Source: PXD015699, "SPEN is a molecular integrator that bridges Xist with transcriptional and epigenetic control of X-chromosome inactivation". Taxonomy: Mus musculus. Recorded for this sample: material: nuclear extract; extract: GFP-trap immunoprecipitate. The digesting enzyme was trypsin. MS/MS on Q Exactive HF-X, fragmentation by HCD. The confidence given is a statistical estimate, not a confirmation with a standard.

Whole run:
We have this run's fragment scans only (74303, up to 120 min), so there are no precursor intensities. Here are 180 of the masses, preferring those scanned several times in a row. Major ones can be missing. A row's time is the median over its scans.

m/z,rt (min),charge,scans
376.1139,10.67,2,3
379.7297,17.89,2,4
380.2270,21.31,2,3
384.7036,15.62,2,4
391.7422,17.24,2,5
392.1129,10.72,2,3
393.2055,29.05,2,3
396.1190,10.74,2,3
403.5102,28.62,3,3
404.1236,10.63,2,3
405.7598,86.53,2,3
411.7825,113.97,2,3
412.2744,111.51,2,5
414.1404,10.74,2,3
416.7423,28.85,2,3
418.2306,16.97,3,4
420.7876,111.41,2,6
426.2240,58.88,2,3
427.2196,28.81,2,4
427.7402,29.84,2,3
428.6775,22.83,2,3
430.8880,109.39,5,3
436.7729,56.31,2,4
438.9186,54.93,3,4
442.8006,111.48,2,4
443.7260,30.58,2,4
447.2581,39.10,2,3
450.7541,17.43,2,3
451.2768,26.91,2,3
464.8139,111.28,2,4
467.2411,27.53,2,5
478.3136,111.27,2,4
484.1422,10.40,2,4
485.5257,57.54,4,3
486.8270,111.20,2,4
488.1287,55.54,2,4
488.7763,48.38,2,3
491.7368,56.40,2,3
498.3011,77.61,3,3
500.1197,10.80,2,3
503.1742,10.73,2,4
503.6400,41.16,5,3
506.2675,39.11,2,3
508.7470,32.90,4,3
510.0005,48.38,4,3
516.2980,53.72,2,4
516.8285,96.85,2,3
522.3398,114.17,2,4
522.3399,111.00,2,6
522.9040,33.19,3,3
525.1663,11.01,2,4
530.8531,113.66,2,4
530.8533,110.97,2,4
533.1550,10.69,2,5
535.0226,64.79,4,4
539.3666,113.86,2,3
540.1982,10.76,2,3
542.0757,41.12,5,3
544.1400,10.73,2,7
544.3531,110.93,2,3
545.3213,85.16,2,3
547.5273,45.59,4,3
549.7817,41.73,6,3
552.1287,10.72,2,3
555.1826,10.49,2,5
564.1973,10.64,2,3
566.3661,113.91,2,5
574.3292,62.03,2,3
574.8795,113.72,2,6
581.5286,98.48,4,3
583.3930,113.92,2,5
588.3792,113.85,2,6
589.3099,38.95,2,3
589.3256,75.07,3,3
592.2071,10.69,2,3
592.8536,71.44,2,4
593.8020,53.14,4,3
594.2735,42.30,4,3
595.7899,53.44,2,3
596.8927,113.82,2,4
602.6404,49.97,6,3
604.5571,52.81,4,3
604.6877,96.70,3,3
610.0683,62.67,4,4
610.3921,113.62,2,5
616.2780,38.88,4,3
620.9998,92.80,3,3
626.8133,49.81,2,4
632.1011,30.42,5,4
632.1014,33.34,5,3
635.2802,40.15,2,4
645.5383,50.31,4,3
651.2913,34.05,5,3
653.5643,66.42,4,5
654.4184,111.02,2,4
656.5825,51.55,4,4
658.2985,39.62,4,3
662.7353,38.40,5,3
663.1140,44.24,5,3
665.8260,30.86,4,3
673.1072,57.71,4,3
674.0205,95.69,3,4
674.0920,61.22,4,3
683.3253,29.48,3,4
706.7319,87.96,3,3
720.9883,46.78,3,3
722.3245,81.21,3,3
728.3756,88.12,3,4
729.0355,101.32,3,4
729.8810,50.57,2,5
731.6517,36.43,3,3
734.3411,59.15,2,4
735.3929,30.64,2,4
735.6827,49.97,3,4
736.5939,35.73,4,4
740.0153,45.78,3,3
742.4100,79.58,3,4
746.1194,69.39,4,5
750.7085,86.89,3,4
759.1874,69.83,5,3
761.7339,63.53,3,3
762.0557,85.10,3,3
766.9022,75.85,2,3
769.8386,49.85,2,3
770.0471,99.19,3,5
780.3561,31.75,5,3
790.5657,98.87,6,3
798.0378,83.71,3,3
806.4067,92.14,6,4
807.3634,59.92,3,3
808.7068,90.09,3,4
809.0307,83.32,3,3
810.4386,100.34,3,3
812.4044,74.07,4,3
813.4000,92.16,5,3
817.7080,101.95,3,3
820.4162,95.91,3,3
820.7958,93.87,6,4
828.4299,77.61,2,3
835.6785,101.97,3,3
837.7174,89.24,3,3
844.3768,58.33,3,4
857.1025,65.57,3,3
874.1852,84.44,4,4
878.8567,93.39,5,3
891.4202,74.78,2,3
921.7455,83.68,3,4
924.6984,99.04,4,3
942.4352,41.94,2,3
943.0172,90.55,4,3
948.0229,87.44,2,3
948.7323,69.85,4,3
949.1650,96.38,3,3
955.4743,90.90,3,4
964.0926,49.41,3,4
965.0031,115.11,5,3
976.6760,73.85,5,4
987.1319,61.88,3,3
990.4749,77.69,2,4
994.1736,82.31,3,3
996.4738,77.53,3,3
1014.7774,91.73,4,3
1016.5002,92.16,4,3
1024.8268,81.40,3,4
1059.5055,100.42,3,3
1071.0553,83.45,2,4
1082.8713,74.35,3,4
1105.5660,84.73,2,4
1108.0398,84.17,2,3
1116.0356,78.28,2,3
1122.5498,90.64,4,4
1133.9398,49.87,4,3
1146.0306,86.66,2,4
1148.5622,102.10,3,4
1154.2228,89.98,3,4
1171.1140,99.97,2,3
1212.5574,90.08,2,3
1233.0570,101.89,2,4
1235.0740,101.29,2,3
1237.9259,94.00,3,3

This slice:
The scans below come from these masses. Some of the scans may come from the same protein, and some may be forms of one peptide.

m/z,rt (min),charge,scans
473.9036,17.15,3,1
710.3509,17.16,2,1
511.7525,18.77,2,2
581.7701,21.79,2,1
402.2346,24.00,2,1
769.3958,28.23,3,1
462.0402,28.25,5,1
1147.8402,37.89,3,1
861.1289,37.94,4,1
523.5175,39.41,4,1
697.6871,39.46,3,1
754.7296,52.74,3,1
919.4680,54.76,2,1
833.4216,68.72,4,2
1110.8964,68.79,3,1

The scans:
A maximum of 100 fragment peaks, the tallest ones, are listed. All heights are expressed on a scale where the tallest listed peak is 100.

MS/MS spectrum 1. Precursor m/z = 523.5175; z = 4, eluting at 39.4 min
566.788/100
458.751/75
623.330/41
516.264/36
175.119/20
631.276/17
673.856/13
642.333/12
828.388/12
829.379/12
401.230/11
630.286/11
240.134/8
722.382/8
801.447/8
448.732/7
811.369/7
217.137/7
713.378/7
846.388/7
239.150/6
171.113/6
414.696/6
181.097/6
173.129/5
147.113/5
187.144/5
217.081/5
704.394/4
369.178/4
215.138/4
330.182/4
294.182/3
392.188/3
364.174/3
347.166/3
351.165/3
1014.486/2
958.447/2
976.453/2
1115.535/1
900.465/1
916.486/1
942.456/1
Possible sequences:
1) QKEFDPTITDGSLSGPSRR (90%)
Labelled peaks: 175.119: y1 | 330.182: y6^2 | 916.486: y9 | 458.751: y9^2 | 516.264: y10^2 | 566.788: y11^2 | 623.330: y12^2 | 673.856: y13^2 | 722.382: y14^2 | 401.230: y3-NH3 | 642.333: y6-NH3 | 1014.486: y10-NH3 | 1115.535: y11-NH3 | 713.378: y14-H2O^2 | 239.150: b2-H2O | 240.134: b2-NH3 | 369.178: b3-NH3 | 630.286: b5-H2O | 631.276: b5-NH3 | 364.174: b6-H2O^2 | 828.388: b7-H2O | 829.379: b7-NH3 | 414.696: b7-H2O^2 | 942.456: b8-NH3 | 187.144: int(TI-CO) | 215.138: int(TI) | 217.081: int(TD)

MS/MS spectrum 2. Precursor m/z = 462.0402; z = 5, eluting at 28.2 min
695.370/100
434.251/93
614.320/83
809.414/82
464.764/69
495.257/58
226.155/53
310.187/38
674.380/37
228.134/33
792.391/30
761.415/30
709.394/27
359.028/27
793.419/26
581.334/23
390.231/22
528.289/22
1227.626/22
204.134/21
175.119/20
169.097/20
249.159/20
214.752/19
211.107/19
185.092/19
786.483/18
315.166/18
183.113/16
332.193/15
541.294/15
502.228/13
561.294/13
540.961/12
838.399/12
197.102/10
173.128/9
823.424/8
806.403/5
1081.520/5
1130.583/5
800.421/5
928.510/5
Possible sequences:
1) SPDGNKSPAPKPSDLRPGDVSGK (90%)
Labelled peaks: 204.134: y2 | 390.231: y4 | 928.510: y9 | 464.764: y9^2 | 1130.583: y11 | 1227.626: y12 | 614.320: y12^2 | 540.961: y16^3 | 185.092: b2 | 541.294: y16^3 iso1
Probably mixed in: INSIYNAK, charge 2, m/z 461.75; its peaks: 228.134: b2 | 315.166: b3 | 332.193: y3 | 495.257: y4 | 695.370: y6 | 809.414: y7

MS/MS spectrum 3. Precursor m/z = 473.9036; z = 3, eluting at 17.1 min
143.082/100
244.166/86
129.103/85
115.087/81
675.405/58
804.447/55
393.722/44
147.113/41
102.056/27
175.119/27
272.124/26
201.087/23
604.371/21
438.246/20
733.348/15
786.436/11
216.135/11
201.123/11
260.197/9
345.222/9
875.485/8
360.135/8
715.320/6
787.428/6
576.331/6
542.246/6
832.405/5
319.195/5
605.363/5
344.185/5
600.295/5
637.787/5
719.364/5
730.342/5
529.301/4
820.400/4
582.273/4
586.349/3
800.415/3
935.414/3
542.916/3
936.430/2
Possible sequences:
1) KQDLDDEEKTAK (90%)
Labelled peaks: 147.113: y1 | 319.195: y3 | 576.331: y5 | 820.400: y7 | 582.273: y10^2 | 600.295: b5 | 715.320: b6 | 129.103: y1-H2O | 201.123: y2-NH3 | 344.185: y6-H2O^2 | 637.787: y11-NH3^2 | 542.246: b9-H2O^2 | 102.056: immonium E

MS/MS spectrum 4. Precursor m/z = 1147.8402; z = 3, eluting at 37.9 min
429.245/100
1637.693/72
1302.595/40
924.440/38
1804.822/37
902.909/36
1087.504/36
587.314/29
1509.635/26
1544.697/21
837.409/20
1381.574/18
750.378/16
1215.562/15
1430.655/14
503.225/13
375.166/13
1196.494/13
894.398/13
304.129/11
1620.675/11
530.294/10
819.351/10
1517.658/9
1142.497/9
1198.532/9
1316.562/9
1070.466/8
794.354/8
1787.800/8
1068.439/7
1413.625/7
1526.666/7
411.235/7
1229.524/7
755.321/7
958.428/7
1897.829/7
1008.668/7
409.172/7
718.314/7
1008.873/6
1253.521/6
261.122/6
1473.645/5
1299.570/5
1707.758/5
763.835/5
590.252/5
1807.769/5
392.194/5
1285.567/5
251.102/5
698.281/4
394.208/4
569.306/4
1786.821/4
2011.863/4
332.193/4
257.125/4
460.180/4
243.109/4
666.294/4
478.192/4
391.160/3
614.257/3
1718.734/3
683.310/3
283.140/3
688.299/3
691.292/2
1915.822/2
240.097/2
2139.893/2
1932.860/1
Possible sequences:
1) ASYSSGYQSHQGQQQPYNQSQYSSYGTPQGK (99%)
Labelled peaks: 332.193: y3 | 429.245: y4 | 530.294: y5 | 587.314: y6 | 750.378: y7 | 837.409: y8 | 924.440: y9 | 1087.504: y10 | 1215.562: y11 | 1302.595: y12 | 1430.655: y13 | 1544.697: y14 | 1707.758: y15 | 1804.822: y16 | 902.909: y16^2 | 1932.860: y17 | 1473.645: y26^2 | 409.172: b4 | 1068.439: b10 | 1196.494: b11 | 1253.521: b12 | 1381.574: b13 | 691.292: b13^2 | 1509.635: b14 | 755.321: b14^2 | 1637.693: b15 | 819.351: b15^2 | 2011.863: b18 | 2139.893: b19 | 1070.466: b19^2 | 411.235: y4-H2O | 569.306: y6-H2O | 1198.532: y11-NH3 | 1285.567: y12-NH3 | 1413.625: y13-NH3 | 1787.800: y16-NH3 | 894.398: y16-NH3^2 | 958.428: y17-NH3^2 | 304.129: b3-H2O | 391.160: b4-H2O | 478.192: b5-H2O | 698.281: b7-H2O | 1620.675: b15-NH3 | 243.109: int(NQ) | 251.102: int(SY) | 257.125: int(QQ) | 261.122: int(PY) | 283.140: int(PQG) | 375.166: int(PYN) | 503.225: int(QPYN) | 590.252: int(PYNQS) | 718.314: int(PYNQSQ)

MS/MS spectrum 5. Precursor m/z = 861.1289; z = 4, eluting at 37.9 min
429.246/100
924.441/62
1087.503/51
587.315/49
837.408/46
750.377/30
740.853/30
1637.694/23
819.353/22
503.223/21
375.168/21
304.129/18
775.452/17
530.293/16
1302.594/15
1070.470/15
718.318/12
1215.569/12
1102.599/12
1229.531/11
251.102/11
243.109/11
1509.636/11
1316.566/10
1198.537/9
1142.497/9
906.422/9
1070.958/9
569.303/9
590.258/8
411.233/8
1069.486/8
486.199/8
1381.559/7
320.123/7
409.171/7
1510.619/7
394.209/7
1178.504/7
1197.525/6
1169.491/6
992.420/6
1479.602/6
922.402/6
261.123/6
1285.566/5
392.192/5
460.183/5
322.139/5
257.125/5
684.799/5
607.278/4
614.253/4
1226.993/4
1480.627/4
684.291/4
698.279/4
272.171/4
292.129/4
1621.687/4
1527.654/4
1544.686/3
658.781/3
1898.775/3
The same neutral mass as scan 4, at another charge and at about the same time. The peaks in common include that scan's y6, y7, y8, y9, y10, y11, y12 and y14.
Possible sequences:
1) ASYSSGYQSHQGQQQPYNQSQYSSYGTPQGK (99%)
Labelled peaks: 429.246: y4 | 530.293: y5 | 587.315: y6 | 750.377: y7 | 837.408: y8 | 924.441: y9 | 1087.503: y10 | 1215.569: y11 | 1302.594: y12 | 1544.686: y14 | 322.139: b3 | 409.171: b4 | 1509.636: b14 | 1637.694: b15 | 819.353: b15^2 | 411.233: y4-H2O | 569.303: y6-H2O | 906.422: y9-H2O | 1069.486: y10-H2O | 1198.537: y11-NH3 | 1285.566: y12-NH3 | 304.129: b3-H2O | 698.279: b7-H2O | 1169.491: b21-NH3^2 | 243.109: int(NQ) | 251.102: int(SY) | 257.125: int(QQ) | 261.123: int(PY) | 292.129: int(YQ) | 375.168: int(PYN) | 503.223: int(QPYN) | 590.258: int(PYNQS) | 718.318: int(PYNQSQ)

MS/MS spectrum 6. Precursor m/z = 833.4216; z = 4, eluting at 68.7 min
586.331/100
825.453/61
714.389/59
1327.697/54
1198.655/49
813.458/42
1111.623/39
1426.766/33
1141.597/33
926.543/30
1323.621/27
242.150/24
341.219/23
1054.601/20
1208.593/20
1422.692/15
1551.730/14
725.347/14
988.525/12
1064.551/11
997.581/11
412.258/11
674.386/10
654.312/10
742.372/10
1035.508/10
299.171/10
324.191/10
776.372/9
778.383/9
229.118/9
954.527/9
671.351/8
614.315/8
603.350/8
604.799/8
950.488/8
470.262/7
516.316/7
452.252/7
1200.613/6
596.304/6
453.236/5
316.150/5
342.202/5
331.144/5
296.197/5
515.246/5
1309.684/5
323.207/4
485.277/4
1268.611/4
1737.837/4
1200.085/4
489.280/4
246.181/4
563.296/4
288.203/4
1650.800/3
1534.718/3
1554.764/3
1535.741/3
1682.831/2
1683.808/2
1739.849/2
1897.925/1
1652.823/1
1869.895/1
Possible sequences:
1) LISQTGPVHAPIFTMSVEVDGSNFEASGPSKK (90%)
Labelled peaks: 516.316: y5 | 603.350: y6 | 674.386: y7 | 950.488: y9 | 1064.551: y10 | 1208.593: y12 | 604.799: y12^2 | 1323.621: y13 | 1422.692: y14 | 1551.730: y15 | 776.372: y15^2 | 1650.800: y16 | 1737.837: y17 | 1035.508: y30^3 | 1534.718: y15-NH3 | 296.197: b3-H2O | 316.150: int(SVE)

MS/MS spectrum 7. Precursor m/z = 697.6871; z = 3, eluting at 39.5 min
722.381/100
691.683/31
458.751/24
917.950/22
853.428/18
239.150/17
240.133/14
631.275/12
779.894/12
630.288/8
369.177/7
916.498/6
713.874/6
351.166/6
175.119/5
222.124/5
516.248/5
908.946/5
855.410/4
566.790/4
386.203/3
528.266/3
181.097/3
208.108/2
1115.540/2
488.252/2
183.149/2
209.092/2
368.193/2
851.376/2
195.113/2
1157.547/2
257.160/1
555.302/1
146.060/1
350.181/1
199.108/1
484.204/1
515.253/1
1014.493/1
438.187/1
Same neutral mass as scan 1, in a different charge state and at about the same time. Recurring here: that scan's y1, y9, y9^2, y11^2 and y14^2.
Possible sequences:
1) QKEFDPTITDGSLSGPSRR (90%)
Labelled peaks: 175.119: y1 | 916.498: y9 | 458.751: y9^2 | 566.790: y11^2 | 722.381: y14^2 | 779.894: y15^2 | 853.428: y16^2 | 917.950: y17^2 | 257.160: b2 | 386.203: b3 | 555.302: y5-NH3 | 1014.493: y10-NH3 | 1115.540: y11-NH3 | 713.874: y14-NH3^2 | 908.946: y17-H2O^2 | 239.150: b2-H2O | 240.133: b2-NH3 | 368.193: b3-H2O | 369.177: b3-NH3 | 516.248: b4-NH3 | 630.288: b5-H2O | 631.275: b5-NH3 | 1157.547: b10-H2O | 691.683: prec-H2O^3 | 181.097: int(PT-H2O) | 199.108: int(PT) | 528.266: int(PTITD)

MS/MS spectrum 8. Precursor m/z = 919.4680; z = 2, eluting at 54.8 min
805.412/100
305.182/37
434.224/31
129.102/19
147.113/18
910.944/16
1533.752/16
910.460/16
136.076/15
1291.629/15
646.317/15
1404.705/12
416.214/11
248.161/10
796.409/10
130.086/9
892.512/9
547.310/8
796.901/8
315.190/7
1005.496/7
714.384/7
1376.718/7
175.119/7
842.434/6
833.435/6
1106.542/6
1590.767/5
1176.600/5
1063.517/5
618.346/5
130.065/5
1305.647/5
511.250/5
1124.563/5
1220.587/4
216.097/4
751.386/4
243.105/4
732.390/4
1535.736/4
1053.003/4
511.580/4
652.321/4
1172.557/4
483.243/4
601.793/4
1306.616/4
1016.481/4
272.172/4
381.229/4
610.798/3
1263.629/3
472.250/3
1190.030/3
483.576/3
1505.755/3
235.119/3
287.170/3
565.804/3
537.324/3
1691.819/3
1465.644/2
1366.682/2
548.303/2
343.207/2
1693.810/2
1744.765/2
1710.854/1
Possible sequences:
1) IDSRLEQYTNAIEGTK (99%)
Labelled peaks: 147.113: y1 | 248.161: y2 | 305.182: y3 | 434.224: y4 | 547.310: y5 | 618.346: y6 | 732.390: y7 | 833.435: y8 | 1124.563: y10 | 1366.682: y12 | 805.412: y14^2 | 472.250: b4 | 714.384: b6 | 842.434: b7 | 1005.496: b8 | 1106.542: b9 | 1220.587: b10 | 610.798: b10^2 | 1291.629: b11 | 646.317: b11^2 | 1404.705: b12 | 1533.752: b13 | 1590.767: b14 | 1691.819: b15 | 129.102: y1-H2O | 130.086: y1-NH3 | 287.170: y3-H2O | 416.214: y4-H2O | 1505.755: y13-NH3 | 796.409: y14-H2O^2 | 796.901: y14-NH3^2 | 601.793: b10-H2O^2 | 1263.629: a11 | 1376.718: a12 | 910.460: prec-H2O^2 | 910.944: prec-NH3^2 | 216.097: int(TN) | 136.076: immonium Y

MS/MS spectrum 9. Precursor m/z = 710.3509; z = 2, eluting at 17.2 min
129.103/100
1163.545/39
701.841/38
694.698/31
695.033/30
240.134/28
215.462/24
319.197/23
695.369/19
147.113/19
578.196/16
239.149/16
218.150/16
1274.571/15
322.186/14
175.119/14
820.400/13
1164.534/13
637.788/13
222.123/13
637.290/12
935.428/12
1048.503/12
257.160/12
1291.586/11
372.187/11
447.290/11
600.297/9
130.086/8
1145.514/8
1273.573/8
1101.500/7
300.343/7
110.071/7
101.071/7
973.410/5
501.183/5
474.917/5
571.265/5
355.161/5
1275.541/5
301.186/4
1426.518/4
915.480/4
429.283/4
Same neutral mass as scan 3, in a different charge state and at about the same time. Recurring here: scan 3's b5, y1, y3 and y7.
Possible sequences:
1) KQDLDDEEKTAK (99%)
Labelled peaks: 147.113: y1 | 218.150: y2 | 319.197: y3 | 447.290: y4 | 820.400: y7 | 935.428: y8 | 1048.503: y9 | 1163.545: y10 | 1291.586: y11 | 257.160: b2 | 372.187: b3 | 600.297: b5 | 973.410: b8 | 1101.500: b9 | 1273.573: b11 | 637.290: b11^2 | 129.103: y1-H2O | 130.086: y1-NH3 | 301.186: y3-H2O | 429.283: y4-H2O | 1145.514: y10-H2O | 1274.571: y11-NH3 | 637.788: y11-NH3^2 | 239.149: b2-H2O | 240.134: b2-NH3 | 355.161: b3-NH3 | 701.841: prec-NH3^2 | 101.071: immonium Q

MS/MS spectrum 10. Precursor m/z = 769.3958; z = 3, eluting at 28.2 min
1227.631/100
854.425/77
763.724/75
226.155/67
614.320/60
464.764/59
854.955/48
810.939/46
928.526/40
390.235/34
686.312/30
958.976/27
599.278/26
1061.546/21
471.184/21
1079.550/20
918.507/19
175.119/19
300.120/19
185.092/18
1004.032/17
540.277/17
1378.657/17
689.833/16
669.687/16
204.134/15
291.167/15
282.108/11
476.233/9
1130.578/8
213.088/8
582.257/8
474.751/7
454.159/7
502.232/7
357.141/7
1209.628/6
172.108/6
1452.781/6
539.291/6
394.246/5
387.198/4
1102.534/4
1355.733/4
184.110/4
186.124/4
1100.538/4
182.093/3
Same neutral mass as scan 2, in a different charge state and at about the same time. The peaks in common include that scan's b2, y2, y4, y9, y9^2, y11, y12 and y12^2.
Possible sequences:
1) SPDGNKSPAPKPSDLRPGDVSGK (98%)
Labelled peaks: 204.134: y2 | 291.167: y3 | 390.235: y4 | 928.526: y9 | 464.764: y9^2 | 1130.578: y11 | 1227.631: y12 | 614.320: y12^2 | 1355.733: y13 | 1452.781: y14 | 810.939: y16^2 | 918.507: y18^2 | 1004.032: y20^2 | 1061.546: y21^2 | 185.092: b2 | 300.120: b3 | 357.141: b4 | 471.184: b5 | 599.278: b6 | 686.312: b7 | 476.233: b10^2 | 1079.550: b11 | 540.277: b11^2 | 1378.657: b14 | 689.833: b14^2 | 958.976: b19^2 | 186.124: y2-H2O | 1209.628: y12-H2O | 282.108: b3-H2O | 454.159: b5-NH3 | 582.257: b6-NH3 | 763.724: prec-NH3^3 | 213.088: int(PD) | 226.155: int(PK) | 387.198: int(GNKS) | 394.246: int(PAPK)

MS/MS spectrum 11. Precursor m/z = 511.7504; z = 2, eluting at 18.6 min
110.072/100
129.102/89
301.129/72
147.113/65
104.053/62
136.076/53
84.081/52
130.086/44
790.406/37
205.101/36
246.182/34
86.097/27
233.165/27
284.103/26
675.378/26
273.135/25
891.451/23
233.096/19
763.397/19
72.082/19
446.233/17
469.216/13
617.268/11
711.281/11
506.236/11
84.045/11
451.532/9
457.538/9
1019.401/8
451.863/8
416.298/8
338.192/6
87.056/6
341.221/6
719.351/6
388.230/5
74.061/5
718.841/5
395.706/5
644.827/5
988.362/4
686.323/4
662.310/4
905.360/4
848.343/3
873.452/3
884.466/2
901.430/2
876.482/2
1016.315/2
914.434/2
Possible sequences:
1) MTDSGDRLK (99%)
Labelled peaks: 147.113: y1 | 416.298: y3 | 675.378: y6 | 338.192: y6^2 | 790.406: y7 | 395.706: y7^2 | 891.451: y8 | 446.233: y8^2 | 233.096: b2 | 129.102: y1-H2O | 130.086: y1-NH3 | 205.101: a2 | 74.061: immonium T | 84.081: immonium K-NH3 | 86.097: immonium L/I | 104.053: immonium M

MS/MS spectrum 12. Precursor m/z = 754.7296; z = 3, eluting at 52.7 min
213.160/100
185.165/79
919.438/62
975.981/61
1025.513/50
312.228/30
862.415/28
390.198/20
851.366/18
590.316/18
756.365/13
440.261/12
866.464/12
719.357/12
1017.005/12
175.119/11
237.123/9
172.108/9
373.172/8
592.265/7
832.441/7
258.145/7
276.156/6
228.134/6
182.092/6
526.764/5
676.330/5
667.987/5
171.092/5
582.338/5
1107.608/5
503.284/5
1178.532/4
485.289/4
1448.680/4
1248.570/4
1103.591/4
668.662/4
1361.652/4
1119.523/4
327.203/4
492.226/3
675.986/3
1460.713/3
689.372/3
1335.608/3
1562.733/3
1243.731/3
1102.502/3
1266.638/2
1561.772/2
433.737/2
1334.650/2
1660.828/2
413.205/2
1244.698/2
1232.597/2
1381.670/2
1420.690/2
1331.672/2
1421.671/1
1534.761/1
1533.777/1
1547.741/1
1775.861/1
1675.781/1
Possible sequences:
1) VLVLNGGYRGNEGTLESINEK (99%)
Labelled peaks: 276.156: y2 | 390.198: y3 | 503.284: y4 | 590.316: y5 | 719.357: y6 | 832.441: y7 | 862.415: y16^2 | 919.438: y17^2 | 975.981: y18^2 | 1025.513: y19^2 | 213.160: b2 | 312.228: b3 | 258.145: y2-H2O | 373.172: y3-NH3 | 1017.005: y19-NH3^2 | 185.165: a2 | 228.134: int(LN) | 327.203: int(VLN)

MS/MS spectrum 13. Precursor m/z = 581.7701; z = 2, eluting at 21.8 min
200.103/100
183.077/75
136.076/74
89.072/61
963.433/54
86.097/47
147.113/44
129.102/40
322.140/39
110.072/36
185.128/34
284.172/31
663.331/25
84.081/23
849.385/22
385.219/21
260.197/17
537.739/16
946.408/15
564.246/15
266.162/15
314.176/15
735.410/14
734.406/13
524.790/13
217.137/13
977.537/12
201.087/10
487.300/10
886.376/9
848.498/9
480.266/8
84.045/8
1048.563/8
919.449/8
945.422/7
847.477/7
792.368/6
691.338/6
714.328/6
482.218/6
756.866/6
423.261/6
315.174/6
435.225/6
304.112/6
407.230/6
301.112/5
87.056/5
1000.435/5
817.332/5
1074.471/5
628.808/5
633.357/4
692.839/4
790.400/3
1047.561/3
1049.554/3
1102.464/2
Possible sequences:
1) AQNGEFMTHK (99%)
Labelled peaks: 147.113: y1 | 284.172: y2 | 385.219: y3 | 663.331: y5 | 792.368: y6 | 849.385: y7 | 963.433: y8 | 482.218: y8^2 | 200.103: b2 | 129.102: y1-H2O | 266.162: y2-H2O | 945.422: y8-H2O | 946.408: y8-NH3 | 1074.471: y9-NH3 | 537.739: y9-NH3^2 | 183.077: b2-NH3 | 301.112: int(NGE) | 84.045: immonium E-H2O | 84.081: immonium K-NH3 | 87.056: immonium N | 110.072: immonium H

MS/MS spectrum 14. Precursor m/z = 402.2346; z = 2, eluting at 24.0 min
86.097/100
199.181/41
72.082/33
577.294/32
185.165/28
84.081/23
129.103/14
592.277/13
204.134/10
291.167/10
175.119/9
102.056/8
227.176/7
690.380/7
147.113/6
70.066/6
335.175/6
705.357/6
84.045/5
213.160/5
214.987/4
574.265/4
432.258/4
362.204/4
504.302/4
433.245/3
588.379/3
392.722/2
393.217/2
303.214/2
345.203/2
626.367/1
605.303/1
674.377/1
Possible sequences:
1) LLGSAASGK (99%)
Labelled peaks: 147.113: y1 | 204.134: y2 | 291.167: y3 | 362.204: y4 | 433.245: y5 | 577.294: y7 | 690.380: y8 | 227.176: b2 | 129.103: y1-H2O | 199.181: a2 | 84.081: immonium K-NH3 | 86.097: immonium L/I

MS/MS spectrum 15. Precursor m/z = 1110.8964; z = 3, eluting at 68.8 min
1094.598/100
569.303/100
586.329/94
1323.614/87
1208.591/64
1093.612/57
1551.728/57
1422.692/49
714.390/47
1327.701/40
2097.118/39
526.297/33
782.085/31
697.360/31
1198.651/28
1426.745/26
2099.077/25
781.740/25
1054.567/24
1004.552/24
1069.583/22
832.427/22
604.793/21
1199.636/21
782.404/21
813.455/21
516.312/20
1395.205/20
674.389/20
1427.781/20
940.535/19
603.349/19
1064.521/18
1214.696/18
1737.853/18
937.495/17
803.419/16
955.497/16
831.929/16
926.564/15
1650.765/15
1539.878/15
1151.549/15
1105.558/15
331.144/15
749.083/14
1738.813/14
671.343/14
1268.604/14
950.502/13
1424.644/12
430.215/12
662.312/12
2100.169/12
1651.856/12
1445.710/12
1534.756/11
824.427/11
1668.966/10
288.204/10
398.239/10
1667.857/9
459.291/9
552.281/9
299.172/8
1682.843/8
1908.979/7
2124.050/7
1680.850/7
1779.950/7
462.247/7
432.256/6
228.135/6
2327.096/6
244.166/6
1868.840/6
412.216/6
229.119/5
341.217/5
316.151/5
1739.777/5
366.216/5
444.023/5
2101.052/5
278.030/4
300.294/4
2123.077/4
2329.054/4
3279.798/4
Same neutral mass as scan 6, at another charge and at about the same time. Shared peaks include scan 6's y9, y12, y12^2, y13, y14, y15, y16 and y17.
Possible sequences:
1) LISQTGPVHAPIFTMSVEVDGSNFEASGPSKK (99%)
Labelled peaks: 459.291: y4 | 516.312: y5 | 603.349: y6 | 674.389: y7 | 803.419: y8 | 950.502: y9 | 1064.521: y10 | 1151.549: y11 | 1208.591: y12 | 604.793: y12^2 | 1323.614: y13 | 662.312: y13^2 | 1422.692: y14 | 1551.728: y15 | 1650.765: y16 | 1737.853: y17 | 1868.840: y18 | 2327.096: y22 | 1004.552: b10 | 1214.696: b12 | 1680.850: b16 | 1779.950: b17 | 1908.979: b18 | 2123.077: b20 | 586.329: y6-NH3 | 526.297: b5-NH3 | 831.929: b16-H2O^2 | 832.427: b16-NH3^2 | 316.151: int(SVE)

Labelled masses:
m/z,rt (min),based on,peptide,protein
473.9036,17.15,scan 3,KQDLDDEEKTAK,Kin
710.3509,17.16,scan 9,KQDLDDEEKTAK,Kin
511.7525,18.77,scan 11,MTDSGDRLK,Kin
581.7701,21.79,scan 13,AQNGEFMTHK,Cald1
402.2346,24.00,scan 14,LLGSAASGK,Kin
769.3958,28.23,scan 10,SPDGNKSPAPKPSDLRPGDVSGK,Cald1
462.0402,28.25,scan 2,SPDGNKSPAPKPSDLRPGDVSGK,Cald1
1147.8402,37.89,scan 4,ASYSSGYQSHQGQQQPYNQSQYSSYGTPQGK,Ilf3
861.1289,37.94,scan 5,ASYSSGYQSHQGQQQPYNQSQYSSYGTPQGK,Ilf3
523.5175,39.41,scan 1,QKEFDPTITDGSLSGPSRR,Cald1
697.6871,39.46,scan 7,QKEFDPTITDGSLSGPSRR,Cald1
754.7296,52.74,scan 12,VLVLNGGYRGNEGTLESINEK,Kin
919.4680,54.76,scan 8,IDSRLEQYTNAIEGTK,Cald1
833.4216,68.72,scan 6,LISQTGPVHAPIFTMSVEVDGSNFEASGPSKK,Ilf3
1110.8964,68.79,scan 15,LISQTGPVHAPIFTMSVEVDGSNFEASGPSKK,Ilf3

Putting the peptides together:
- Scans 1, 2, 7, 8, 10 and 13: 4 peptides of Caldesmon 1 (Cald1, D3Z6I7). These scans cover residues 112-130, 256-265, 436-451 and 514-536 of its 554 residues.
- Scans 3, 9, 11, 12 and 14: 4 peptides of DNA/RNA-binding protein KIN17 (Kin, Q8K339). These scans cover residues 160-171, 232-240, 316-324 and 341-361 of its 391 residues.
- Scans 4, 5, 6 and 15: 2 peptides of Interleukin enhancer-binding factor 3 (Ilf3, Q9Z1X4). These scans cover residues 420-451 and 744-774 of its 898 residues.